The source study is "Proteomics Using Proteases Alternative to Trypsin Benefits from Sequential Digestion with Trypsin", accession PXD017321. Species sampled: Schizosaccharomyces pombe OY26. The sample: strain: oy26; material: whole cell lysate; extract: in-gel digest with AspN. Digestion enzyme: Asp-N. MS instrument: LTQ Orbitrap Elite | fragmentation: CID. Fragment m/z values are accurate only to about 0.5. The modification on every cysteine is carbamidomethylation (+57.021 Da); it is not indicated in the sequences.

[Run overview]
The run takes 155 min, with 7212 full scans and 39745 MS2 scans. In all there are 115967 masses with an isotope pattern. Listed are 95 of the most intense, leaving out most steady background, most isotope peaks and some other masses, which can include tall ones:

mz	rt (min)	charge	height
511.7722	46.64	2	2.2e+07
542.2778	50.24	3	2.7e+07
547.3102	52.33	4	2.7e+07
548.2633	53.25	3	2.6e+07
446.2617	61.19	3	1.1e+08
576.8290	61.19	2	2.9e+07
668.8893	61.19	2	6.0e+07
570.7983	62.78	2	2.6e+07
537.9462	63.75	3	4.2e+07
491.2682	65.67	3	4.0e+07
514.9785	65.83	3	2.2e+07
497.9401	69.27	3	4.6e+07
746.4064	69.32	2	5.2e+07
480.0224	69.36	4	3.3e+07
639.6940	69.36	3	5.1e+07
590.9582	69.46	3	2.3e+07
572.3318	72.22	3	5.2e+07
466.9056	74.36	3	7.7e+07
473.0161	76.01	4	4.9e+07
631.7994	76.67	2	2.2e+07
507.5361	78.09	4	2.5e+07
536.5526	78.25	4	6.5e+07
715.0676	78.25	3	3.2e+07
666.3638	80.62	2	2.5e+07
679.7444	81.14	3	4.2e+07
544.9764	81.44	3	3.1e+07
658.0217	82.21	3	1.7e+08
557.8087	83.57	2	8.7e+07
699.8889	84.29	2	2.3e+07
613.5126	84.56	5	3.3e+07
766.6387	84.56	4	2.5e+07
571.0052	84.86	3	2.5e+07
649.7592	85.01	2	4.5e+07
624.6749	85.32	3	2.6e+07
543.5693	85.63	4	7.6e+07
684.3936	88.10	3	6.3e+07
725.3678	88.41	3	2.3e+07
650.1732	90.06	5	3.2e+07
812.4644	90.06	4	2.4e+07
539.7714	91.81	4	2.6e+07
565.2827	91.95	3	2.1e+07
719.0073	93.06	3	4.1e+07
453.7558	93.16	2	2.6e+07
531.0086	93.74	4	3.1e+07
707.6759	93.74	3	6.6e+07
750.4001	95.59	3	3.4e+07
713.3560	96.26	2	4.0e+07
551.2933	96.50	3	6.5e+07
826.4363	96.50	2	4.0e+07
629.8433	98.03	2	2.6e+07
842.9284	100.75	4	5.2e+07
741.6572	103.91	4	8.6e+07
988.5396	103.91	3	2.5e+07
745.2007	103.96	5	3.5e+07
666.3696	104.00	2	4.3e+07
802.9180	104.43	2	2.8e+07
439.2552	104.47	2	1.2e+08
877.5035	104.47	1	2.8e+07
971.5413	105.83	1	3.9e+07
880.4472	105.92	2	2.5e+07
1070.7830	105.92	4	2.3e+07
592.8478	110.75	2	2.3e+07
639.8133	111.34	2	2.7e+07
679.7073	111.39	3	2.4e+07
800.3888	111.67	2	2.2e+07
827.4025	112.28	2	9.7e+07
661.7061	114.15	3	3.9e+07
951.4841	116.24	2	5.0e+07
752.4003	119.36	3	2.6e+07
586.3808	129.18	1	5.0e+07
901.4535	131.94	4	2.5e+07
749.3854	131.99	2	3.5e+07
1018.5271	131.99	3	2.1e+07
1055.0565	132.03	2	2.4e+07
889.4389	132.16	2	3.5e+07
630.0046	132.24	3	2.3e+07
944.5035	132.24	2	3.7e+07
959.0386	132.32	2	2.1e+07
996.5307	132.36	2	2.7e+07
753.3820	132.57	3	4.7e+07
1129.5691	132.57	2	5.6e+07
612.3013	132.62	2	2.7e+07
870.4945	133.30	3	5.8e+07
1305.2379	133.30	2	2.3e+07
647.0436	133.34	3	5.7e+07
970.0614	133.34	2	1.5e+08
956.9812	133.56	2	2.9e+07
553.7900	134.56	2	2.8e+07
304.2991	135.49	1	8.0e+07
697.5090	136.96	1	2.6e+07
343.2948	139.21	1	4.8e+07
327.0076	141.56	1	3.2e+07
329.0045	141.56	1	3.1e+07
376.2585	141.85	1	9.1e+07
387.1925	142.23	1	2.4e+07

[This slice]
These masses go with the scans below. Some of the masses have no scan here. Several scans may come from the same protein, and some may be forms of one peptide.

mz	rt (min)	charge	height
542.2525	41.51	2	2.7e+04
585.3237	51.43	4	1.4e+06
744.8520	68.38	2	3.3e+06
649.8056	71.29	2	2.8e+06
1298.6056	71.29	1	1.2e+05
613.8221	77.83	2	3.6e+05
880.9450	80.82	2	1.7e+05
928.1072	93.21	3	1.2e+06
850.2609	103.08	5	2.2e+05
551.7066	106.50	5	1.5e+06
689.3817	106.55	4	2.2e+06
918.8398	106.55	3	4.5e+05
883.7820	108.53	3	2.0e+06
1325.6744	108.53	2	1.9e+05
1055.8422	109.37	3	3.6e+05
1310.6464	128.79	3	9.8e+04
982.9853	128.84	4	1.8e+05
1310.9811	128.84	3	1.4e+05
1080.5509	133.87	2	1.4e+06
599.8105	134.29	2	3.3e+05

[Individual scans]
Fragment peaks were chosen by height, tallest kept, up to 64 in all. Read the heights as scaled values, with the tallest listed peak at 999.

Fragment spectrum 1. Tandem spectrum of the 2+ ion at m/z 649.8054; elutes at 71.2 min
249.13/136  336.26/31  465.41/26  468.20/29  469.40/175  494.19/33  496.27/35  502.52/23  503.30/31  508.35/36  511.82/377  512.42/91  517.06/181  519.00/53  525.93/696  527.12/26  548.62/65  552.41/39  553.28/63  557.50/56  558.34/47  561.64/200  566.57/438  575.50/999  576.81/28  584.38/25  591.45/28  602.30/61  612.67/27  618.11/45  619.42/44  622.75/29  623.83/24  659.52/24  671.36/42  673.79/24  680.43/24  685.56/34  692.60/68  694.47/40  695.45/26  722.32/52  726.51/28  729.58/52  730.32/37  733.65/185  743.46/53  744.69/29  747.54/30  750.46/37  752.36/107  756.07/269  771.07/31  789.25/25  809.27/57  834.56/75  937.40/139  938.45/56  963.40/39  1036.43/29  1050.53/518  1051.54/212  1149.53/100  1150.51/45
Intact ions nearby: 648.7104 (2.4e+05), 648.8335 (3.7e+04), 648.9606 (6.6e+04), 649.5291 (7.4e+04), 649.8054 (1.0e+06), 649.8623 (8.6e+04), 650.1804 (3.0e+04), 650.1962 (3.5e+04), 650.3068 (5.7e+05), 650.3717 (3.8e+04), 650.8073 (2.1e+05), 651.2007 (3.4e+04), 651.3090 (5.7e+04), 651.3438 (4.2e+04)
Plausible peptides: {"DGYETSRQIVM": "secure"}
Annotated peaks:
249.13/136(y2+)  336.26/31(b3+)  465.41/26(?)  468.20/29(?)  469.40/175(b8++)  494.19/33(?)  496.27/35(?)  502.52/23(?)  503.30/31(?)  508.35/36(?)  511.82/377(?)  512.42/91(?)  517.06/181(?)  519.00/53(?)  525.93/696(b9++)  527.12/26(?)  548.62/65(?)  552.41/39(?)  553.28/63(?)  557.50/56(?)  558.34/47(?)  561.64/200(?)  566.57/438(b10-H2O++ or b5+)  575.50/999(b10++)  576.81/28(?)  584.38/25(?)  591.45/28(?)  602.30/61(?)  612.67/27(?)  618.11/45(?)  619.42/44(?)  622.75/29(?)  623.83/24(?)  659.52/24(?)  671.36/42(?)  673.79/24(?)  680.43/24(?)  685.56/34(?)  692.60/68(?)  694.47/40(?)  695.45/26(?)  722.32/52(?)  726.51/28(?)  729.58/52(?)  730.32/37(?)  733.65/185(y6+)  743.46/53(?)  744.69/29(?)  747.54/30(?)  750.46/37(?)  752.36/107(?)  756.07/269(?)  771.07/31(?)  789.25/25(?)  809.27/57(b7+)  834.56/75(y7+)  937.40/139(b8+)  938.45/56(b8+ iso1)  963.40/39(y8+)  1036.43/29(?)  1050.53/518(b9+)  1051.54/212(b9+ iso1)  1149.53/100(b10+)  1150.51/45(b10+ iso1)

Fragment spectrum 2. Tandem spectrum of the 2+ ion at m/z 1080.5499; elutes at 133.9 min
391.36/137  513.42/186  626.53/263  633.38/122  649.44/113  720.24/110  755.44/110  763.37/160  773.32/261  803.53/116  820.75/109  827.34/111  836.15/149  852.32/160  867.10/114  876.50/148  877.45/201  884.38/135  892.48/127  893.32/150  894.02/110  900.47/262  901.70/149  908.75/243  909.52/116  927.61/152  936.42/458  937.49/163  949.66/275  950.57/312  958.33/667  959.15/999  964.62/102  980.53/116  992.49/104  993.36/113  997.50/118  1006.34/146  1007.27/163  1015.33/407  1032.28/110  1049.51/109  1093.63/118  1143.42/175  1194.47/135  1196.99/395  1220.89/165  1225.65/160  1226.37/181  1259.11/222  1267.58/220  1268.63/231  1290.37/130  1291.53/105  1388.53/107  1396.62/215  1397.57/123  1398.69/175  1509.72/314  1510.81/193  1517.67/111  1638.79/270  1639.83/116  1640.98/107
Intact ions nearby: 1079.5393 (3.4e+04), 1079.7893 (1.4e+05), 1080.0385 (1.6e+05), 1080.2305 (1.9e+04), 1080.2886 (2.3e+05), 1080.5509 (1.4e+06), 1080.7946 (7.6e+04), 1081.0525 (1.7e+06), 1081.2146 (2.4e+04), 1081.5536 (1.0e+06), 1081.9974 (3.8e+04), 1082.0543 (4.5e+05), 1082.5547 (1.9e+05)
Plausible peptides: {"DKLGVLFYEMAELENYLI": "secure"}
Annotated peaks:
391.36/137(?)  513.42/186(b5+)  626.53/263(b6+)  633.38/122(y5-H2O+)  649.44/113(?)  720.24/110(?)  755.44/110(b7-H2O+)  763.37/160(?)  773.32/261(b7+)  803.53/116(?)  820.75/109(?)  827.34/111(?)  836.15/149(?)  852.32/160(?)  867.10/114(?)  876.50/148(?)  877.45/201(?)  884.38/135(?)  892.48/127(?)  893.32/150(y7+)  894.02/110(?)  900.47/262(?)  901.70/149(?)  908.75/243(?)  909.52/116(?)  927.61/152(?)  936.42/458(b8+)  937.49/163(b8+ iso1)  949.66/275(?)  950.57/312(?)  958.33/667(b16++)  959.15/999(?)  964.62/102(y8+)  980.53/116(?)  992.49/104(?)  993.36/113(?)  997.50/118(?)  1006.34/146(?)  1007.27/163(?)  1015.33/407(b17++)  1032.28/110(?)  1049.51/109(?)  1093.63/118(?)  1143.42/175(?)  1194.47/135(?)  1196.99/395(?)  1220.89/165(?)  1225.65/160(?)  1226.37/181(?)  1259.11/222(?)  1267.58/220(b11+)  1268.63/231(?)  1290.37/130(?)  1291.53/105(?)  1388.53/107(?)  1396.62/215(b12+)  1397.57/123(b12+ iso1)  1398.69/175(?)  1509.72/314(b13+)  1510.81/193(b13+ iso1)  1517.67/111(y12-NH3+)  1638.79/270(b14+)  1639.83/116(b14+ iso1)  1640.98/107(?)

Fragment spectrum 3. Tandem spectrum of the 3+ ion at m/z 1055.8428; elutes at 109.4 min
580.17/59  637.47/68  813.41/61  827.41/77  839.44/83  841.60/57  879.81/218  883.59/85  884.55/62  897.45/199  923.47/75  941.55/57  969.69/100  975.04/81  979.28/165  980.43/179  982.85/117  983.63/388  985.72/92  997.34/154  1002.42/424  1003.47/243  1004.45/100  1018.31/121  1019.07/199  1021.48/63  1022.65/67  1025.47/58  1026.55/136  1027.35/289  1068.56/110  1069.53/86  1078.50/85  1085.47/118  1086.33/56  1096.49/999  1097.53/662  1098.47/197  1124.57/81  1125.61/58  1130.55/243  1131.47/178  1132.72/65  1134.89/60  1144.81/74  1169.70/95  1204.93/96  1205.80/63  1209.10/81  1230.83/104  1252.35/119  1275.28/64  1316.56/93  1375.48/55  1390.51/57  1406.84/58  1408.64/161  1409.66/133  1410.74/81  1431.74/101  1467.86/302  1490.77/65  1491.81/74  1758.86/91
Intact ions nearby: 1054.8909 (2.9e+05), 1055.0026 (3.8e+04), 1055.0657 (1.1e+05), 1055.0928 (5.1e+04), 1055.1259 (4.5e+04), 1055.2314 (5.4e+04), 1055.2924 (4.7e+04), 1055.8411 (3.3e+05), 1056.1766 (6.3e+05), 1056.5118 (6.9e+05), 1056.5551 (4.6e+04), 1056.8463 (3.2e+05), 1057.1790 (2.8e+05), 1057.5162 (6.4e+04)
Plausible peptides: {"DAEHALSSWVPSQPAVNFVKPQIEDDAQS": "probable"}
Annotated peaks:
580.17/59(?)  637.47/68(b6+)  813.41/61(?)  827.41/77(?)  839.44/83(?)  841.60/57(?)  879.81/218(y16++)  883.59/85(?)  884.55/62(?)  897.45/199(?)  923.47/75(?)  941.55/57(?)  969.69/100(?)  975.04/81(?)  979.28/165(?)  980.43/179(?)  982.85/117(?)  983.63/388(?)  985.72/92(?)  997.34/154(b9+)  1002.42/424(y9+)  1003.47/243(y9+ iso1)  1004.45/100(?)  1018.31/121(b19++)  1019.07/199(?)  1021.48/63(?)  1022.65/67(?)  1025.47/58(?)  1026.55/136(y19-H2O++)  1027.35/289(?)  1068.56/110(?)  1069.53/86(?)  1078.50/85(b10-H2O+)  1085.47/118(y20++)  1086.33/56(?)  1096.49/999(b10+)  1097.53/662(b10+ iso1)  1098.47/197(?)  1124.57/81(?)  1125.61/58(?)  1130.55/243(y10+)  1131.47/178(y10+ iso1)  1132.72/65(?)  1134.89/60(?)  1144.81/74(?)  1169.70/95(?)  1204.93/96(?)  1205.80/63(?)  1209.10/81(?)  1230.83/104(?)  1252.35/119(?)  1275.28/64(?)  1316.56/93(b24++)  1375.48/55(?)  1390.51/57(?)  1406.84/58(?)  1408.64/161(b13+)  1409.66/133(b13+ iso1)  1410.74/81(?)  1431.74/101(?)  1467.86/302(?)  1490.77/65(y13+)  1491.81/74(y13+ iso1)  1758.86/91(?)

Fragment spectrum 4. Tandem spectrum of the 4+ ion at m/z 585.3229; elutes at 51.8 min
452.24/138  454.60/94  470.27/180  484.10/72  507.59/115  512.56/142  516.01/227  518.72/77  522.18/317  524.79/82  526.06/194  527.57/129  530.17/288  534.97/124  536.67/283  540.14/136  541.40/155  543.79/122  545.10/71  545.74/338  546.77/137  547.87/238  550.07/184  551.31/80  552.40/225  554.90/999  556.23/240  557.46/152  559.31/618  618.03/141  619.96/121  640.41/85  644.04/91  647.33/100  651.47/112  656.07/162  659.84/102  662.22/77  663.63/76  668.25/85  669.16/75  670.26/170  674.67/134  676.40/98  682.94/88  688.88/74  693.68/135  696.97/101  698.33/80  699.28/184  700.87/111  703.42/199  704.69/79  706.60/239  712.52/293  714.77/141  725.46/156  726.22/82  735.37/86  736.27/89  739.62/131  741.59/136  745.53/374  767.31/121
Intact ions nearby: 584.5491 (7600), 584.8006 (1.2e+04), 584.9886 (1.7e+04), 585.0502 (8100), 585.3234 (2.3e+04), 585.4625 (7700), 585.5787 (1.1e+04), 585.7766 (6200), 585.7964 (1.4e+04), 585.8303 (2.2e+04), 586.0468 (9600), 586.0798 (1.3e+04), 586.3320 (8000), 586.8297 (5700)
Plausible peptides: no reliable match

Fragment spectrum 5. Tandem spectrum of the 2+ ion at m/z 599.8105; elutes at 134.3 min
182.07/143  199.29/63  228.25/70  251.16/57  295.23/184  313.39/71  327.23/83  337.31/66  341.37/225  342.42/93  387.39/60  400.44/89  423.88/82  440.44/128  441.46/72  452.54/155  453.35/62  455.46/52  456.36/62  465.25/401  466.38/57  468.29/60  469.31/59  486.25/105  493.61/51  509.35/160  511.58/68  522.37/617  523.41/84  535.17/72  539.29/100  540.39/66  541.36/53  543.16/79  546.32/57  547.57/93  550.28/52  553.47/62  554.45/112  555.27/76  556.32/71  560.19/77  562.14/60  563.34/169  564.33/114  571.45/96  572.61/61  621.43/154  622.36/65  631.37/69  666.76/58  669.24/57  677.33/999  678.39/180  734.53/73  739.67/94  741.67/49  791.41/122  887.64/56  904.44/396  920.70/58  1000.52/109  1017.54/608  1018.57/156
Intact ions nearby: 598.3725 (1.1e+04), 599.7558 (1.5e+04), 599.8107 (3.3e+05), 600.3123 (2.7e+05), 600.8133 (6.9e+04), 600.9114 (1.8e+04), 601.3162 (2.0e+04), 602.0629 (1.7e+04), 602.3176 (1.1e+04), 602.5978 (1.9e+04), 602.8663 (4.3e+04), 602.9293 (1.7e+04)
Plausible peptides: {"DYWIVNILY": "secure"}
Annotated peaks:
182.07/143(y1+)  199.29/63(?)  228.25/70(?)  251.16/57(a2+)  295.23/184(y2+)  313.39/71(?)  327.23/83(?)  337.31/66(?)  341.37/225(?)  342.42/93(?)  387.39/60(?)  400.44/89(?)  423.88/82(?)  440.44/128(?)  441.46/72(?)  452.54/155(?)  453.35/62(?)  455.46/52(?)  456.36/62(?)  465.25/401(b3+)  466.38/57(b3+ iso1)  468.29/60(?)  469.31/59(?)  486.25/105(?)  493.61/51(?)  509.35/160(?)  511.58/68(?)  522.37/617(y4+)  523.41/84(y4+ iso1)  535.17/72(?)  539.29/100(?)  540.39/66(?)  541.36/53(?)  543.16/79(?)  546.32/57(?)  547.57/93(?)  550.28/52(a4+)  553.47/62(?)  554.45/112(?)  555.27/76(?)  556.32/71(?)  560.19/77(b4-H2O+)  562.14/60(?)  563.34/169(?)  564.33/114(?)  571.45/96(?)  572.61/61(?)  621.43/154(y5+)  622.36/65(y5+ iso1)  631.37/69(?)  666.76/58(?)  669.24/57(?)  677.33/999(b5+)  678.39/180(b5+ iso1)  734.53/73(y6+)  739.67/94(?)  741.67/49(?)  791.41/122(b6+)  887.64/56(?)  904.44/396(b7+)  920.70/58(y7+)  1000.52/109(b8-NH3+)  1017.54/608(b8+)  1018.57/156(b8+ iso1)

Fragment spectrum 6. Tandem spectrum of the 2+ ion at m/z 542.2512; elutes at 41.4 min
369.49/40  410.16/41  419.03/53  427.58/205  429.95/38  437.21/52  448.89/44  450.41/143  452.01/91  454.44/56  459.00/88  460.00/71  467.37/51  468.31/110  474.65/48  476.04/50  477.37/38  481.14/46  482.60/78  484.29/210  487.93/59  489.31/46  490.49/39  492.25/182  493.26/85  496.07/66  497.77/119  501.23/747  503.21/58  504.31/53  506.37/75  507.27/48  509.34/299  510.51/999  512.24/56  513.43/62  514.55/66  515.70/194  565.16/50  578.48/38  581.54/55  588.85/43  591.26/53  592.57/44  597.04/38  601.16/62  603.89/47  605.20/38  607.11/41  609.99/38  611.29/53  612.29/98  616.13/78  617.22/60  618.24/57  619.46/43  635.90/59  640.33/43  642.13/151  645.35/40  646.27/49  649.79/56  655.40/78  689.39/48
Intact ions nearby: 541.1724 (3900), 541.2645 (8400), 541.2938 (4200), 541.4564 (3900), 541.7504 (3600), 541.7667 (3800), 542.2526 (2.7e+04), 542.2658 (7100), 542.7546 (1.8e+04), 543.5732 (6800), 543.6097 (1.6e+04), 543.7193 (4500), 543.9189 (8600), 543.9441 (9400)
Plausible peptides: no peptide assigned

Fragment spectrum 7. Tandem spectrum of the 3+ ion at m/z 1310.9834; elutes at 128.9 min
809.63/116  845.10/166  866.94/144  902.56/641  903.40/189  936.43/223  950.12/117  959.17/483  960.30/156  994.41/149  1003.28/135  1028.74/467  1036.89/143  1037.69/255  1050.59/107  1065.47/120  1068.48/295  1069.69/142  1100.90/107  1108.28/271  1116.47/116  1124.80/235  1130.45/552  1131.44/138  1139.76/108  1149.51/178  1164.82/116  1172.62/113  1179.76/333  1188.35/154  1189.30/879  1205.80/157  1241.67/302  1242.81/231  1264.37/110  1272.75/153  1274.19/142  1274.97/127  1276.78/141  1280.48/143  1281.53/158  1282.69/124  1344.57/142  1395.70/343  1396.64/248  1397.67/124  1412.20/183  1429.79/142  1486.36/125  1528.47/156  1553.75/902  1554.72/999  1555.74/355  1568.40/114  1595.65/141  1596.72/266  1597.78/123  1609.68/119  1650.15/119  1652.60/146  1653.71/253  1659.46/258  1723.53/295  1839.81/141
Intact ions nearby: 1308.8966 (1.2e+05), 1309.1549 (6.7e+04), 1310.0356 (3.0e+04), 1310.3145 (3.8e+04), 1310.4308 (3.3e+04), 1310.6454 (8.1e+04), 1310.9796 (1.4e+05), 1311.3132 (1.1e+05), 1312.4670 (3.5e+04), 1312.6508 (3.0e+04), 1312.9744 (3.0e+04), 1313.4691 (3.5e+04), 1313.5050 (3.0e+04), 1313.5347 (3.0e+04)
Plausible peptides: {"DGYETSRQIVMDAEHALSSWVPSQPAVNFVKPQIE picked at isotope +2": "probable"}
Annotated peaks:
809.63/116(?)  845.10/166(?)  866.94/144(b15++)  902.56/641(b16++)  903.40/189(?)  936.43/223(?)  950.12/117(b17-H2O++)  959.17/483(b17++)  960.30/156(?)  994.41/149(?)  1003.28/135(?)  1028.74/467(?)  1036.89/143(?)  1037.69/255(?)  1050.59/107(b9+)  1065.47/120(?)  1068.48/295(?)  1069.69/142(?)  1100.90/107(?)  1108.28/271(?)  1116.47/116(?)  1124.80/235(?)  1130.45/552(b20-H2O++ or b20-NH3++)  1131.44/138(?)  1139.76/108(?)  1149.51/178(b10+)  1164.82/116(?)  1172.62/113(?)  1179.76/333(b21-H2O++)  1188.35/154(?)  1189.30/879(?)  1205.80/157(?)  1241.67/302(y11+)  1242.81/231(y11+ iso1)  1264.37/110(?)  1272.75/153(?)  1274.19/142(?)  1274.97/127(?)  1276.78/141(?)  1280.48/143(b11+ or b23++)  1281.53/158(?)  1282.69/124(?)  1344.57/142(b24++)  1395.70/343(b12+)  1396.64/248(b12+ iso1)  1397.67/124(?)  1412.20/183(?)  1429.79/142(?)  1486.36/125(?)  1528.47/156(?)  1553.75/902(y14+)  1554.72/999(y14+ iso1)  1555.74/355(?)  1568.40/114(?)  1595.65/141(b14+)  1596.72/266(?)  1597.78/123(?)  1609.68/119(?)  1650.15/119(?)  1652.60/146(?)  1653.71/253(?)  1659.46/258(?)  1723.53/295(?)  1839.81/141(?)

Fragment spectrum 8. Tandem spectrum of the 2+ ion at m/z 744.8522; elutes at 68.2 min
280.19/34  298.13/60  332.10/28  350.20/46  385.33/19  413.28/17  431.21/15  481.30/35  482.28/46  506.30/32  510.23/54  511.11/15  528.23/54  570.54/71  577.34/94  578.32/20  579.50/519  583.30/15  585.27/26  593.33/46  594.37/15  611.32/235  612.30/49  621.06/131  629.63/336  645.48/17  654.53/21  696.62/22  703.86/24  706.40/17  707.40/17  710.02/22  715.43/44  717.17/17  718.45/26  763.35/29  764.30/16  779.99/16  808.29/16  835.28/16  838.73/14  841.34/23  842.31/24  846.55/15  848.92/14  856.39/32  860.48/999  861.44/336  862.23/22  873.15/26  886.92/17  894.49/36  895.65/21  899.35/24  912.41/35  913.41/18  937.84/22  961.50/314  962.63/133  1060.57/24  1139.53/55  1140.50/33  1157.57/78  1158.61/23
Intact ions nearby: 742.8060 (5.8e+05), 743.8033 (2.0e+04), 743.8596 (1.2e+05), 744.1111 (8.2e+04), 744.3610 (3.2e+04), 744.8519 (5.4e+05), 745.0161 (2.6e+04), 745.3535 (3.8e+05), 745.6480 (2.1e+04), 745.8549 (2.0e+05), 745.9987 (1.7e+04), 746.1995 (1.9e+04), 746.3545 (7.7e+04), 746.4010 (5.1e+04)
Plausible peptides: {"DDTPVTPGEARPAY": "secure"}
Annotated peaks:
280.19/34(?)  298.13/60(?)  332.10/28(b3+)  350.20/46(y3+)  385.33/19(?)  413.28/17(?)  431.21/15(?)  481.30/35(y9++)  482.28/46(?)  506.30/32(y4+)  510.23/54(b5-H2O+)  511.11/15(b5-H2O+ iso1)  528.23/54(b5+)  570.54/71(?)  577.34/94(y5+)  578.32/20(y5+ iso1)  579.50/519(y11++)  583.30/15(?)  585.27/26(?)  593.33/46(?)  594.37/15(?)  611.32/235(b6-H2O+)  612.30/49(?)  621.06/131(y12-H2O++)  629.63/336(y12++)  645.48/17(?)  654.53/21(?)  696.62/22(?)  703.86/24(?)  706.40/17(y6+)  707.40/17(?)  710.02/22(?)  715.43/44(?)  717.17/17(?)  718.45/26(?)  763.35/29(y7+)  764.30/16(y7+ iso1)  779.99/16(?)  808.29/16(?)  835.28/16(?)  838.73/14(?)  841.34/23(?)  842.31/24(?)  846.55/15(?)  848.92/14(?)  856.39/32(?)  860.48/999(y8+)  861.44/336(y8+ iso1)  862.23/22(?)  873.15/26(?)  886.92/17(?)  894.49/36(b9-H2O+)  895.65/21(b9-H2O+ iso1)  899.35/24(?)  912.41/35(b9+)  913.41/18(b9+ iso1)  937.84/22(?)  961.50/314(y9+)  962.63/133(y9+ iso1)  1060.57/24(y10+)  1139.53/55(b11+)  1140.50/33(?)  1157.57/78(y11+)  1158.61/23(y11+ iso1)

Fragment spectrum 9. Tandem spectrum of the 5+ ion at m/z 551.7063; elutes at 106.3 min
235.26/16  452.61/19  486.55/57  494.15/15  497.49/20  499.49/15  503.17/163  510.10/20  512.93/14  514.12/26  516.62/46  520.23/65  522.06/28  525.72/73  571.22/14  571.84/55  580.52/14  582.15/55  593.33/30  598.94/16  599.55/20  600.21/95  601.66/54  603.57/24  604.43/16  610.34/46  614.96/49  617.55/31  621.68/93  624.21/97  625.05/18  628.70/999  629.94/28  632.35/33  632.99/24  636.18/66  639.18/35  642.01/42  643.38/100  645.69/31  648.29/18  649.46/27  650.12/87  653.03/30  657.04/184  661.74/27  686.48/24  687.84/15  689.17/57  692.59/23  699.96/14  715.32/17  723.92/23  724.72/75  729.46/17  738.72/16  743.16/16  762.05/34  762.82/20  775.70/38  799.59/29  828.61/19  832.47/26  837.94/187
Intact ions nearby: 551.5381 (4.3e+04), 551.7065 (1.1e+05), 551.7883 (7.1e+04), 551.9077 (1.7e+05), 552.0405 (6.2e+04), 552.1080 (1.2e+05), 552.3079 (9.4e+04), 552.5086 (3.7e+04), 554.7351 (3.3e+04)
Plausible peptides: {"DALHEHAEKLNLIATYGRHLLNLI": "secure"}
Annotated peaks:
235.26/16(?)  452.61/19(?)  486.55/57(?)  494.15/15(?)  497.49/20(?)  499.49/15(?)  503.17/163(?)  510.10/20(?)  512.93/14(?)  514.12/26(?)  516.62/46(?)  520.23/65(?)  522.06/28(?)  525.72/73(?)  571.22/14(?)  571.84/55(?)  580.52/14(?)  582.15/55(?)  593.33/30(?)  598.94/16(?)  599.55/20(?)  600.21/95(y10++)  601.66/54(?)  603.57/24(?)  604.43/16(?)  610.34/46(?)  614.96/49(?)  617.55/31(?)  621.68/93(?)  624.21/97(?)  625.05/18(?)  628.70/999(?)  629.94/28(?)  632.35/33(?)  632.99/24(?)  636.18/66(?)  639.18/35(?)  642.01/42(?)  643.38/100(?)  645.69/31(?)  648.29/18(?)  649.46/27(?)  650.12/87(?)  653.03/30(?)  657.04/184(?)  661.74/27(?)  686.48/24(?)  687.84/15(?)  689.17/57(?)  692.59/23(y12++)  699.96/14(?)  715.32/17(?)  723.92/23(?)  724.72/75(?)  729.46/17(?)  738.72/16(?)  743.16/16(?)  762.05/34(?)  762.82/20(?)  775.70/38(?)  799.59/29(?)  828.61/19(?)  832.47/26(?)  837.94/187(b22+++)

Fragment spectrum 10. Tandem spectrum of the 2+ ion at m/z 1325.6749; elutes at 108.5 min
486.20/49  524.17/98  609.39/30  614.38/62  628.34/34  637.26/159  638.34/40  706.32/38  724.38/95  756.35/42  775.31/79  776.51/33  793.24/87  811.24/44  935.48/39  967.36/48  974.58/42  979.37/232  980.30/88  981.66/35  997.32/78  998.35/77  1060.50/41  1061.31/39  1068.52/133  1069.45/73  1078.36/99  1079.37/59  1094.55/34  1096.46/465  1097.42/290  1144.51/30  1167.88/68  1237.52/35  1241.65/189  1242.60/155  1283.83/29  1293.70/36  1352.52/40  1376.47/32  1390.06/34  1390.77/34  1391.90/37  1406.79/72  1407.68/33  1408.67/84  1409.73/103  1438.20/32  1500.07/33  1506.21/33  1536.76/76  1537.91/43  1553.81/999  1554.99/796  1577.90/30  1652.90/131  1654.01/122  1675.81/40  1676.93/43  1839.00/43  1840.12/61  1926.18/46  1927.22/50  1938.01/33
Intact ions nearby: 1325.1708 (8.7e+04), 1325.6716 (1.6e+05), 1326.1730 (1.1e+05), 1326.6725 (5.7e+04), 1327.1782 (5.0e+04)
Plausible peptides: {"DAEHALSSWVPSQPAVNFVKPQIE picked at isotope +1": "secure"}
Annotated peaks:
486.20/49(y4+)  524.17/98(b5+)  609.39/30(a6+)  614.38/62(y5+)  628.34/34(?)  637.26/159(b6+)  638.34/40(b6+ iso1)  706.32/38(b7-H2O+)  724.38/95(b7+)  756.35/42(?)  775.31/79(?)  776.51/33(?)  793.24/87(b8-H2O+)  811.24/44(b8+)  935.48/39(?)  967.36/48(?)  974.58/42(y8+)  979.37/232(b9-H2O+)  980.30/88(b9-H2O+ iso1)  981.66/35(?)  997.32/78(b9+)  998.35/77(?)  1060.50/41(?)  1061.31/39(?)  1068.52/133(a10+)  1069.45/73(?)  1078.36/99(b10-H2O+)  1079.37/59(b10-H2O+ iso1)  1094.55/34(?)  1096.46/465(b10+)  1097.42/290(b10+ iso1)  1144.51/30(y10+)  1167.88/68(?)  1237.52/35(?)  1241.65/189(y11+)  1242.60/155(y11+ iso1)  1283.83/29(?)  1293.70/36(?)  1352.52/40(?)  1376.47/32(?)  1390.06/34(?)  1390.77/34(?)  1391.90/37(?)  1406.79/72(?)  1407.68/33(?)  1408.67/84(b13+)  1409.73/103(?)  1438.20/32(?)  1500.07/33(?)  1506.21/33(?)  1536.76/76(y14-NH3+)  1537.91/43(y14-NH3+ iso1)  1553.81/999(y14+)  1554.99/796(y14+ iso1)  1577.90/30(?)  1652.90/131(y15+)  1654.01/122(y15+ iso1)  1675.81/40(b16+)  1676.93/43(b16+ iso1)  1839.00/43(y16+)  1840.12/61(?)  1926.18/46(?)  1927.22/50(?)  1938.01/33(?)

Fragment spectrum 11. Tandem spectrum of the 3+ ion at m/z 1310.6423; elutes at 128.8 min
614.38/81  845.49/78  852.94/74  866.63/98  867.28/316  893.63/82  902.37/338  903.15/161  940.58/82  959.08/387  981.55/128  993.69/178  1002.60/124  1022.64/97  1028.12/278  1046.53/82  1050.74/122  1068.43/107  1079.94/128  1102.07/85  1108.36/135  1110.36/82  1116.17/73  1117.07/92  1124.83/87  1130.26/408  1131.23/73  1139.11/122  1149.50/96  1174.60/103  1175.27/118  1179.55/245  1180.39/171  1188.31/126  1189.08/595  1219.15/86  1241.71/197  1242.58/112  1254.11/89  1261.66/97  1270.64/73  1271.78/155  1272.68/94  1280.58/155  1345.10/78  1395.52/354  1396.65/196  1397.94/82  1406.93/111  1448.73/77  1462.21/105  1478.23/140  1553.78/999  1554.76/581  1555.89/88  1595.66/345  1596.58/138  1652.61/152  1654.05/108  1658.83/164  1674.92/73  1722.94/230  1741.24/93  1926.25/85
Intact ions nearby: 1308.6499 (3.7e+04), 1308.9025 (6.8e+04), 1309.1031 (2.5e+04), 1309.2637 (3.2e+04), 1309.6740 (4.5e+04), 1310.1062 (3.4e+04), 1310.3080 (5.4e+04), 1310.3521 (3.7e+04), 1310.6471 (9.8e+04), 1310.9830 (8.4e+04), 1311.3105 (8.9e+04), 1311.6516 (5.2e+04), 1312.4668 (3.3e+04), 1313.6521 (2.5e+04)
Plausible peptides: {"DGYETSRQIVMDAEHALSSWVPSQ[Deamidated]PAVNFVKPQIE": "outside chance", "DGYETSRQIVMDAEHALSSWVPSQPAVNFVKPQIE picked at isotope +1": "outside chance", "DGYETSRQIVMDAEHALSSWVPSQPAVN[Deamidated]FVKPQIE": "outside chance"}
Annotated peaks under the best match:
614.38/81(y5+)  845.49/78(?)  852.94/74(?)  866.63/98(?)  867.28/316(b15++)  893.63/82(?)  902.37/338(b16++)  903.15/161(?)  940.58/82(?)  959.08/387(b17++)  981.55/128(?)  993.69/178(?)  1002.60/124(b18++)  1022.64/97(?)  1028.12/278(?)  1046.53/82(?)  1050.74/122(?)  1068.43/107(?)  1079.94/128(?)  1102.07/85(?)  1108.36/135(?)  1110.36/82(?)  1116.17/73(?)  1117.07/92(?)  1124.83/87(?)  1130.26/408(b20-H2O++)  1131.23/73(?)  1139.11/122(b20++)  1149.50/96(b10+)  1174.60/103(?)  1175.27/118(?)  1179.55/245(b21-H2O++)  1180.39/171(?)  1188.31/126(?)  1189.08/595(?)  1219.15/86(?)  1241.71/197(y11+)  1242.58/112(y11+ iso1)  1254.11/89(?)  1261.66/97(b34+++)  1270.64/73(?)  1271.78/155(b23-H2O++)  1272.68/94(?)  1280.58/155(b11+ or b23++)  1345.10/78(b24++)  1395.52/354(b12+)  1396.65/196(b12+ iso1)  1397.94/82(?)  1406.93/111(?)  1448.73/77(b13-H2O+)  1462.21/105(?)  1478.23/140(?)  1553.78/999(?)  1554.76/581(y14+)  1555.89/88(y14+ iso1)  1595.66/345(b14+)  1596.58/138(b14+ iso1)  1652.61/152(?)  1654.05/108(?)  1658.83/164(b30++)  1674.92/73(?)  1722.94/230(b31++)  1741.24/93(?)  1926.25/85(?)

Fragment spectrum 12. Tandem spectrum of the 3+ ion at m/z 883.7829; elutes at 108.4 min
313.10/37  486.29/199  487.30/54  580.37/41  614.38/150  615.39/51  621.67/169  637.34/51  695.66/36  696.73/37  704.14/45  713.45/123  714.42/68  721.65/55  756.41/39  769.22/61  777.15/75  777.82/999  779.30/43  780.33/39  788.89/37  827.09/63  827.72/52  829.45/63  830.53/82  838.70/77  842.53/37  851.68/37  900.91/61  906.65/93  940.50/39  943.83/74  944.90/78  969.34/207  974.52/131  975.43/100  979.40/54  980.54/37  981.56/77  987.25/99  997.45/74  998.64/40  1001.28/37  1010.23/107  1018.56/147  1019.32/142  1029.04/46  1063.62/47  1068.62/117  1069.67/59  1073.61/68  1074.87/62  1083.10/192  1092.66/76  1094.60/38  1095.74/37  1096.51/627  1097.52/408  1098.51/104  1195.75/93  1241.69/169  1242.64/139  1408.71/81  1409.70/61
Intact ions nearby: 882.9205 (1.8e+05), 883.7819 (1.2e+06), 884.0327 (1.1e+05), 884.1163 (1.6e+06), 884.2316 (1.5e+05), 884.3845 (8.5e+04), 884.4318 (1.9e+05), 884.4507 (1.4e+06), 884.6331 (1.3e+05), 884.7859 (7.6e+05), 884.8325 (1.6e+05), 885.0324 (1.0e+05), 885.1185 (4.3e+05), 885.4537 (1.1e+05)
Relative to scan 3, the neutral mass is about 516.18 Da lighter. Shared peaks include that scan's b6+, b9+, b10+, b13+ and b19++. Shifted by that mass, divided by the ion's charge: that scan's y9+ to 486.29 (y4+ here), y10+ to 614.38 (y5+ here), y13+ to 974.52 (y8+ here), y16++ to 621.67 (y11++ here), y20++ to 827.09 (y15++ here).
Plausible peptides: {"DAEHALSSWVPSQPAVNFVKPQIE": "probable"}
Annotated peaks:
313.10/37(?)  486.29/199(y4+)  487.30/54(y4+ iso1)  580.37/41(?)  614.38/150(y5+)  615.39/51(y5+ iso1)  621.67/169(y11++)  637.34/51(b6+)  695.66/36(?)  696.73/37(?)  704.14/45(?)  713.45/123(y6+)  714.42/68(y6+ iso1)  721.65/55(?)  756.41/39(?)  769.22/61(?)  777.15/75(?)  777.82/999(y14++)  779.30/43(?)  780.33/39(?)  788.89/37(b15++)  827.09/63(y15++)  827.72/52(?)  829.45/63(?)  830.53/82(?)  838.70/77(?)  842.53/37(y7-H2O+)  851.68/37(?)  900.91/61(?)  906.65/93(?)  940.50/39(?)  943.83/74(?)  944.90/78(?)  969.34/207(?)  974.52/131(y8+)  975.43/100(y8+ iso1)  979.40/54(b9-H2O+)  980.54/37(b9-H2O+ iso1)  981.56/77(?)  987.25/99(?)  997.45/74(b9+)  998.64/40(b9+ iso1)  1001.28/37(?)  1010.23/107(?)  1018.56/147(b19++)  1019.32/142(?)  1029.04/46(?)  1063.62/47(y19++)  1068.62/117(a10+)  1069.67/59(?)  1073.61/68(y9+)  1074.87/62(?)  1083.10/192(?)  1092.66/76(?)  1094.60/38(?)  1095.74/37(?)  1096.51/627(b10+)  1097.52/408(b10+ iso1)  1098.51/104(?)  1195.75/93(?)  1241.69/169(y11+)  1242.64/139(y11+ iso1)  1408.71/81(b13+)  1409.70/61(b13+ iso1)

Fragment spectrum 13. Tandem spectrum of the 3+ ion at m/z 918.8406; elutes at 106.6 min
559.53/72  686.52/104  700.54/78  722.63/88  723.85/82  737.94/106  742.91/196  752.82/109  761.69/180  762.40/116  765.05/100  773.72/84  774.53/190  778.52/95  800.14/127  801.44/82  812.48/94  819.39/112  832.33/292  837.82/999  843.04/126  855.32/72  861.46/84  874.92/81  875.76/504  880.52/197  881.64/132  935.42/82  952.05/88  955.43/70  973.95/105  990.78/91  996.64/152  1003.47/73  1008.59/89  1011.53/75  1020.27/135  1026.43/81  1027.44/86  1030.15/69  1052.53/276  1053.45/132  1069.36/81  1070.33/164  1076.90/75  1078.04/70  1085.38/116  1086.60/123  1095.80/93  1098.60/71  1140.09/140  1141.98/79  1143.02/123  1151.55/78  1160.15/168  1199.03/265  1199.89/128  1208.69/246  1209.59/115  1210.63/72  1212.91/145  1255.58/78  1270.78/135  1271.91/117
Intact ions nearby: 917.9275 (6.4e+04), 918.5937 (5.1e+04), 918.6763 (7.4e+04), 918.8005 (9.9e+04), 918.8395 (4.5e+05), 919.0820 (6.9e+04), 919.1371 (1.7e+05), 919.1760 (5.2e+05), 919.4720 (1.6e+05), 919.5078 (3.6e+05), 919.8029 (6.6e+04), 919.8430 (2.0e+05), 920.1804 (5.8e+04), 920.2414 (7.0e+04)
Plausible peptides: {"DALHEHAEKLNLIATYGRHLLNLI": "secure"}
Annotated peaks:
559.53/72(?)  686.52/104(b12++)  700.54/78(?)  722.63/88(y6+)  723.85/82(?)  737.94/106(?)  742.91/196(?)  752.82/109(?)  761.69/180(?)  762.40/116(?)  765.05/100(?)  773.72/84(?)  774.53/190(b7+)  778.52/95(b14++)  800.14/127(?)  801.44/82(?)  812.48/94(?)  819.39/112(?)  832.33/292(?)  837.82/999(b22+++)  843.04/126(?)  855.32/72(?)  861.46/84(?)  874.92/81(?)  875.76/504(?)  880.52/197(?)  881.64/132(?)  935.42/82(?)  952.05/88(?)  955.43/70(?)  973.95/105(?)  990.78/91(?)  996.64/152(?)  1003.47/73(?)  1008.59/89(?)  1011.53/75(?)  1020.27/135(?)  1026.43/81(?)  1027.44/86(?)  1030.15/69(?)  1052.53/276(?)  1053.45/132(?)  1069.36/81(?)  1070.33/164(?)  1076.90/75(b19-H2O++)  1078.04/70(?)  1085.38/116(?)  1086.60/123(?)  1095.80/93(?)  1098.60/71(y9+)  1140.09/140(?)  1141.98/79(?)  1143.02/123(?)  1151.55/78(?)  1160.15/168(y20++)  1199.03/265(b21++)  1199.89/128(?)  1208.69/246(?)  1209.59/115(?)  1210.63/72(?)  1212.91/145(?)  1255.58/78(?)  1270.78/135(y11+)  1271.91/117(y11+ iso1)

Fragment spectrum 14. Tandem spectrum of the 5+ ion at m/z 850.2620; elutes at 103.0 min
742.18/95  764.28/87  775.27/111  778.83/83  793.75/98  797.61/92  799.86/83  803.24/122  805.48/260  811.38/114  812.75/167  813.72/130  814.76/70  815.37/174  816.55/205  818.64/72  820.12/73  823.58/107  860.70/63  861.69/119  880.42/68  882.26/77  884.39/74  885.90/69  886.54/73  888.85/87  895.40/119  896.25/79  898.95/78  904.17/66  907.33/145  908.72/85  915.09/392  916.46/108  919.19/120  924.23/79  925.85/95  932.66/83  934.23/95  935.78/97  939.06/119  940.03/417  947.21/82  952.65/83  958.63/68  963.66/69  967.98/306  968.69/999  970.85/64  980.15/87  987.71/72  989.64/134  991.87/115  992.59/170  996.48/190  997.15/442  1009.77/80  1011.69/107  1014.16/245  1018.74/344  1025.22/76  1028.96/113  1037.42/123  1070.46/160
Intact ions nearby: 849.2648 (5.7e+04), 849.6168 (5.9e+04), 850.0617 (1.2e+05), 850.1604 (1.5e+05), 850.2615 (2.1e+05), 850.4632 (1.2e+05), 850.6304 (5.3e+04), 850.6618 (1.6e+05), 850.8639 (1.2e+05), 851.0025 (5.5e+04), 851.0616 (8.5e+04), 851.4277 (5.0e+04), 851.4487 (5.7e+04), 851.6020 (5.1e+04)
Plausible peptides: none found

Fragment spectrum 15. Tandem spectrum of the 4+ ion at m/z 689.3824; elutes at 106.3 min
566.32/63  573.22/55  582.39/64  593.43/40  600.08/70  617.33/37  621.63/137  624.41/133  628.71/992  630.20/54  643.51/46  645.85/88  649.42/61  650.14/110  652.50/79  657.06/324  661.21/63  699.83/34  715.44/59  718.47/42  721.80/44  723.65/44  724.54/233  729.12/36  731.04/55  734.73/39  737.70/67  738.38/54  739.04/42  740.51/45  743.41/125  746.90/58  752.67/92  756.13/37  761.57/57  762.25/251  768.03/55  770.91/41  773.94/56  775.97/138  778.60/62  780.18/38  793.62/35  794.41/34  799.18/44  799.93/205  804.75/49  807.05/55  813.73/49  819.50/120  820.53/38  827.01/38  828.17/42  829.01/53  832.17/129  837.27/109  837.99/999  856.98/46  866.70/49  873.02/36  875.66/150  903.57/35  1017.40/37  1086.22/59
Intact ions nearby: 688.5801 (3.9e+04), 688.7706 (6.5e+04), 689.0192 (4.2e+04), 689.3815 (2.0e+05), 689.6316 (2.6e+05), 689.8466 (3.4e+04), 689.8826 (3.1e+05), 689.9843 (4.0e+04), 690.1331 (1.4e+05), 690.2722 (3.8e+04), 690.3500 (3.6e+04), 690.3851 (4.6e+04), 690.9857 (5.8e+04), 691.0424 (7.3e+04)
Plausible peptides: {"DALHEHAEKLNLIATYGRHLLNLI": "probable"}
Annotated peaks:
566.32/63(b5+)  573.22/55(?)  582.39/64(?)  593.43/40(?)  600.08/70(?)  617.33/37(?)  621.63/137(?)  624.41/133(?)  628.71/992(?)  630.20/54(?)  643.51/46(?)  645.85/88(?)  649.42/61(?)  650.14/110(?)  652.50/79(?)  657.06/324(?)  661.21/63(?)  699.83/34(?)  715.44/59(?)  718.47/42(?)  721.80/44(?)  723.65/44(?)  724.54/233(?)  729.12/36(?)  731.04/55(?)  734.73/39(?)  737.70/67(?)  738.38/54(?)  739.04/42(?)  740.51/45(?)  743.41/125(?)  746.90/58(?)  752.67/92(?)  756.13/37(?)  761.57/57(?)  762.25/251(?)  768.03/55(?)  770.91/41(?)  773.94/56(?)  775.97/138(?)  778.60/62(?)  780.18/38(?)  793.62/35(?)  794.41/34(?)  799.18/44(?)  799.93/205(?)  804.75/49(?)  807.05/55(?)  813.73/49(?)  819.50/120(y21+++)  820.53/38(?)  827.01/38(?)  828.17/42(?)  829.01/53(?)  832.17/129(?)  837.27/109(?)  837.99/999(?)  856.98/46(?)  866.70/49(?)  873.02/36(?)  875.66/150(?)  903.57/35(?)  1017.40/37(?)  1086.22/59(?)

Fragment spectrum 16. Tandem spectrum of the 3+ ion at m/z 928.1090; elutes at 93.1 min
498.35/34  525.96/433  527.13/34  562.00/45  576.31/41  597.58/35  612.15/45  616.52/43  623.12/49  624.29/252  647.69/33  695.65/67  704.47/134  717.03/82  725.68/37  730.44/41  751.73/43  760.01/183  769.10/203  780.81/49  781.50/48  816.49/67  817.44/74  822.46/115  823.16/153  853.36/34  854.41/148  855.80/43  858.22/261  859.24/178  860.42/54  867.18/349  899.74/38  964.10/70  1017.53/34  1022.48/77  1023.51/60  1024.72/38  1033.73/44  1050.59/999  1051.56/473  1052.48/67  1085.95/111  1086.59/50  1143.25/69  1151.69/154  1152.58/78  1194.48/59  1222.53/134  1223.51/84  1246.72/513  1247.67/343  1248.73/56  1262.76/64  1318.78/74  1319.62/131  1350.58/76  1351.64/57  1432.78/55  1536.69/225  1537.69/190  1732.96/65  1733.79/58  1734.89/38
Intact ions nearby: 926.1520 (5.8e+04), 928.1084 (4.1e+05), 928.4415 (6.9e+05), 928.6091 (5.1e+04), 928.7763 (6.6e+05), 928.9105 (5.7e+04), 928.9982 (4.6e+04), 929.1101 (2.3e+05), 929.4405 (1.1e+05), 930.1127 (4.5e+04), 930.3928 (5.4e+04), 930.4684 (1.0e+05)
Plausible peptides: {"DARSWNEYEAQGEPVPVEQVTHLQ": "secure"}
Annotated peaks:
498.35/34(y4+)  525.96/433(y9++)  527.13/34(?)  562.00/45(?)  576.31/41(b9++)  597.58/35(?)  612.15/45(?)  616.52/43(?)  623.12/49(?)  624.29/252(y11++)  647.69/33(?)  695.65/67(?)  704.47/134(b12++)  717.03/82(y13++)  725.68/37(?)  730.44/41(b6+)  751.73/43(?)  760.01/183(b13-H2O++)  769.10/203(b13++)  780.81/49(?)  781.50/48(?)  816.49/67(y15++)  817.44/74(b14++)  822.46/115(?)  823.16/153(?)  853.36/34(?)  854.41/148(y7+)  855.80/43(?)  858.22/261(b15-H2O++ or b15-NH3++)  859.24/178(?)  860.42/54(?)  867.18/349(b15++)  899.74/38(?)  964.10/70(?)  1017.53/34(?)  1022.48/77(b8+)  1023.51/60(b8+ iso1)  1024.72/38(?)  1033.73/44(?)  1050.59/999(y9+)  1051.56/473(y9+ iso1)  1052.48/67(?)  1085.95/111(?)  1086.59/50(?)  1143.25/69(b20++)  1151.69/154(b9+)  1152.58/78(b9+ iso1)  1194.48/59(?)  1222.53/134(b10+)  1223.51/84(b10+ iso1)  1246.72/513(y11+)  1247.67/343(y11+ iso1)  1248.73/56(?)  1262.76/64(?)  1318.78/74(b23++)  1319.62/131(?)  1350.58/76(b11+)  1351.64/57(b11+ iso1)  1432.78/55(y13+)  1536.69/225(b13+)  1537.69/190(b13+ iso1)  1732.96/65(?)  1733.79/58(?)  1734.89/38(?)

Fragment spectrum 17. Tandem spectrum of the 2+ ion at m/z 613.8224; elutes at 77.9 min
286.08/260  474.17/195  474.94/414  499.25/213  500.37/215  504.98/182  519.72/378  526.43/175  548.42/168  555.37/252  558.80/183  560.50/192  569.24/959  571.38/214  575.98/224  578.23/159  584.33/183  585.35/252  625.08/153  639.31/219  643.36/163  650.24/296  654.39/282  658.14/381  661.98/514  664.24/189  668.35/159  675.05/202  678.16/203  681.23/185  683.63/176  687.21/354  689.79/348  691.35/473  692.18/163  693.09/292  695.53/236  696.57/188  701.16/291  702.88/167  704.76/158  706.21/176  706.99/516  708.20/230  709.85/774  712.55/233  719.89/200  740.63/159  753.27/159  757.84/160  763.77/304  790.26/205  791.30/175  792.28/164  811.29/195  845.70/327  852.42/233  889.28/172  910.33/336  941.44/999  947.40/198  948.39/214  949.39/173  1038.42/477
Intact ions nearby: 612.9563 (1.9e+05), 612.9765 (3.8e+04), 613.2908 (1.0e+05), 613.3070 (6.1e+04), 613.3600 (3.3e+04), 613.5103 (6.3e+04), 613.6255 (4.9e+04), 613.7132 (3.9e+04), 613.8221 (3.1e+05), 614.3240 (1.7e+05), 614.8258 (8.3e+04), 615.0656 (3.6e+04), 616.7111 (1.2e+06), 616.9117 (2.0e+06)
Plausible peptides: {"DAVPQQTAVQVA": "probable"}
Annotated peaks:
286.08/260(b3+)  474.17/195(?)  474.94/414(?)  499.25/213(?)  500.37/215(?)  504.98/182(?)  519.72/378(?)  526.43/175(?)  548.42/168(?)  555.37/252(?)  558.80/183(?)  560.50/192(?)  569.24/959(?)  571.38/214(?)  575.98/224(?)  578.23/159(?)  584.33/183(?)  585.35/252(?)  625.08/153(?)  639.31/219(b6+)  643.36/163(?)  650.24/296(?)  654.39/282(?)  658.14/381(?)  661.98/514(?)  664.24/189(?)  668.35/159(?)  675.05/202(?)  678.16/203(?)  681.23/185(?)  683.63/176(?)  687.21/354(?)  689.79/348(?)  691.35/473(?)  692.18/163(?)  693.09/292(?)  695.53/236(?)  696.57/188(?)  701.16/291(?)  702.88/167(?)  704.76/158(?)  706.21/176(?)  706.99/516(?)  708.20/230(?)  709.85/774(?)  712.55/233(?)  719.89/200(?)  740.63/159(?)  753.27/159(?)  757.84/160(?)  763.77/304(?)  790.26/205(?)  791.30/175(?)  792.28/164(?)  811.29/195(b8+)  845.70/327(?)  852.42/233(?)  889.28/172(?)  910.33/336(b9+)  941.44/999(y9+)  947.40/198(?)  948.39/214(?)  949.39/173(?)  1038.42/477(b10+)

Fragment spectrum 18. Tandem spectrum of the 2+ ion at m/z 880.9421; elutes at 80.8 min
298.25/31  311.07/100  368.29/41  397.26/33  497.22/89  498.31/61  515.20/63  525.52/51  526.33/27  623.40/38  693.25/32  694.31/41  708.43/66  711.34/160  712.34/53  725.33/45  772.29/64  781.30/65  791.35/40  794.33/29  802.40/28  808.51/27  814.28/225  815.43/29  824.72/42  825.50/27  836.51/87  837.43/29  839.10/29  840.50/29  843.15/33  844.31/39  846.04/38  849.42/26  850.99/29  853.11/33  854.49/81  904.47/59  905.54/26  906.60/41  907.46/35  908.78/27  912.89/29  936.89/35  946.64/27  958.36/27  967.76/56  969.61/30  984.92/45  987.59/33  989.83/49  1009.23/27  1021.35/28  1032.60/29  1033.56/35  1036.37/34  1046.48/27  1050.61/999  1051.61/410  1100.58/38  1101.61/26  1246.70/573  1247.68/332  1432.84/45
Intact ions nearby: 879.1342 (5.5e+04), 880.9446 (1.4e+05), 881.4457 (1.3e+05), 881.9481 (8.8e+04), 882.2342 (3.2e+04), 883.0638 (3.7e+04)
Against scan 16, the neutral mass is about 1021.44 Da lighter. Recurring here: scan 16's y7+, y9+, y11+ and y13+. Moved by the same mass: that scan's b13+ to 515.20 (b5+ here).
Plausible peptides: {"EAQGEPVPVEQVTHLQ": "secure"}
Annotated peaks:
298.25/31(?)  311.07/100(b3-H2O+)  368.29/41(b4-H2O+)  397.26/33(y3+)  497.22/89(b5-H2O+)  498.31/61(?)  515.20/63(b5+)  525.52/51(?)  526.33/27(?)  623.40/38(?)  693.25/32(b7-H2O+)  694.31/41(b7-NH3+)  708.43/66(?)  711.34/160(b7+)  712.34/53(b7+ iso1)  725.33/45(y6+)  772.29/64(?)  781.30/65(?)  791.35/40(b8-NH3+)  794.33/29(?)  802.40/28(?)  808.51/27(b8+)  814.28/225(?)  815.43/29(?)  824.72/42(?)  825.50/27(?)  836.51/87(y7-H2O+)  837.43/29(?)  839.10/29(?)  840.50/29(?)  843.15/33(?)  844.31/39(?)  846.04/38(?)  849.42/26(?)  850.99/29(?)  853.11/33(?)  854.49/81(y7+)  904.47/59(?)  905.54/26(?)  906.60/41(?)  907.46/35(b9+)  908.78/27(?)  912.89/29(?)  936.89/35(?)  946.64/27(?)  958.36/27(?)  967.76/56(?)  969.61/30(?)  984.92/45(?)  987.59/33(?)  989.83/49(?)  1009.23/27(?)  1021.35/28(?)  1032.60/29(y9-H2O+)  1033.56/35(y9-NH3+)  1036.37/34(?)  1046.48/27(?)  1050.61/999(y9+)  1051.61/410(y9+ iso1)  1100.58/38(?)  1101.61/26(?)  1246.70/573(y11+)  1247.68/332(y11+ iso1)  1432.84/45(y13+)

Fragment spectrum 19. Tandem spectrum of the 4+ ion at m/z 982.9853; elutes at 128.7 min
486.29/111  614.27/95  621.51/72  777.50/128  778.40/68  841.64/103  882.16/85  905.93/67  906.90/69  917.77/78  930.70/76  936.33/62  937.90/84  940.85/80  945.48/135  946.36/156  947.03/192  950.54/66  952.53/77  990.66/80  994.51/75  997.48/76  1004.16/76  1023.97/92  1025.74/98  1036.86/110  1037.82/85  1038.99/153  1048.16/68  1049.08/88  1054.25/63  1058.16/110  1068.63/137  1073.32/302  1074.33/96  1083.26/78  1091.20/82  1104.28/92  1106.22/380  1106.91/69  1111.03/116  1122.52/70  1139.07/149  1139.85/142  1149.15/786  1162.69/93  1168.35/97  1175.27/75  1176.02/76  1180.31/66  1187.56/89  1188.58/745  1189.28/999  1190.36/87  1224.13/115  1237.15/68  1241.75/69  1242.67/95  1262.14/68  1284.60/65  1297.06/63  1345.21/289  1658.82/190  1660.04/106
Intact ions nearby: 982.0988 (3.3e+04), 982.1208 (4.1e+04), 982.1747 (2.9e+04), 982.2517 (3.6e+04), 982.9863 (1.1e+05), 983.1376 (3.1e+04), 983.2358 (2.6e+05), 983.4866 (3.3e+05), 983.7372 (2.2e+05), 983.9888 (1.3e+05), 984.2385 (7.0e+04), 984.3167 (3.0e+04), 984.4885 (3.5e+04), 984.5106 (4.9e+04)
Relative to scan 12, the neutral mass is about 1279.59 Da heavier. The peaks in common include that scan's y4+, y5+, y9+ and y14++.
Plausible peptides: {"DGYETSRQIVMDAEHALSSWVPSQPAVNFVKPQIE": "probable"}
Annotated peaks:
486.29/111(y4+)  614.27/95(y5+)  621.51/72(?)  777.50/128(y14++)  778.40/68(?)  841.64/103(?)  882.16/85(?)  905.93/67(?)  906.90/69(?)  917.77/78(?)  930.70/76(?)  936.33/62(?)  937.90/84(?)  940.85/80(?)  945.48/135(?)  946.36/156(?)  947.03/192(?)  950.54/66(?)  952.53/77(?)  990.66/80(?)  994.51/75(?)  997.48/76(?)  1004.16/76(?)  1023.97/92(b28+++)  1025.74/98(?)  1036.86/110(b19-H2O++)  1037.82/85(?)  1038.99/153(?)  1048.16/68(?)  1049.08/88(?)  1054.25/63(?)  1058.16/110(?)  1068.63/137(?)  1073.32/302(y9+)  1074.33/96(y9+ iso1)  1083.26/78(?)  1091.20/82(?)  1104.28/92(?)  1106.22/380(b30+++)  1106.91/69(?)  1111.03/116(?)  1122.52/70(?)  1139.07/149(b20++)  1139.85/142(?)  1149.15/786(b10+)  1162.69/93(?)  1168.35/97(?)  1175.27/75(?)  1176.02/76(?)  1180.31/66(?)  1187.56/89(?)  1188.58/745(b21++)  1189.28/999(?)  1190.36/87(?)  1224.13/115(?)  1237.15/68(b22++)  1241.75/69(?)  1242.67/95(?)  1262.14/68(?)  1284.60/65(?)  1297.06/63(?)  1345.21/289(?)  1658.82/190(?)  1660.04/106(?)

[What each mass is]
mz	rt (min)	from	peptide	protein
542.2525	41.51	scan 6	unknown	-
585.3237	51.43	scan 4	unknown	-
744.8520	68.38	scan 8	DDTPVTPGEARPAY	pil1
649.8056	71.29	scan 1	DGYETSRQIVM	pil1
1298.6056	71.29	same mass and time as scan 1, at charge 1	DGYETSRQIVM	pil1
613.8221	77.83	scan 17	DAVPQQTAVQVA	pil1
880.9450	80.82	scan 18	EAQGEPVPVEQVTHLQ	pil1
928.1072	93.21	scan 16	DARSWNEYEAQGEPVPVEQVTHLQ	pil1
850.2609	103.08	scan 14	unknown	-
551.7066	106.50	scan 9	DALHEHAEKLNLIATYGRHLLNLI	pil1
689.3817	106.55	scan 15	DALHEHAEKLNLIATYGRHLLNLI	pil1
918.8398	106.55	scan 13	DALHEHAEKLNLIATYGRHLLNLI	pil1
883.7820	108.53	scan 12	DAEHALSSWVPSQPAVNFVKPQIE	pil1
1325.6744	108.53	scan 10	DAEHALSSWVPSQPAVNFVKPQIE picked at isotope +1	pil1
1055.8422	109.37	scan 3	DAEHALSSWVPSQPAVNFVKPQIEDDAQS	pil1
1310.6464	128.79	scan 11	DGYETSRQIVMDAEHALSSWVPSQ[Deamidated]PAVNFVKPQIE (only a guess)	pil1, if the peptide is right
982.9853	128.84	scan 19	DGYETSRQIVMDAEHALSSWVPSQPAVNFVKPQIE	pil1
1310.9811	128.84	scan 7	DGYETSRQIVMDAEHALSSWVPSQPAVNFVKPQIE picked at isotope +2	pil1
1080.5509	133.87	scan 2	DKLGVLFYEMAELENYLI	pil1
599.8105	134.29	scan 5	DYWIVNILY	ogm2

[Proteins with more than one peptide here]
- Scans 1, 2, 3, 7, 8, 9, 10, 12, 13, 15, 16, 17, 18 and 19: 10 peptides of Probable sphingolipid long chain base-responsive protein pil1 (pil1, O74960). These scans cover residues 102-119, 204-305 and 340-351 of its 351 residues. Scan 11 may belong here too.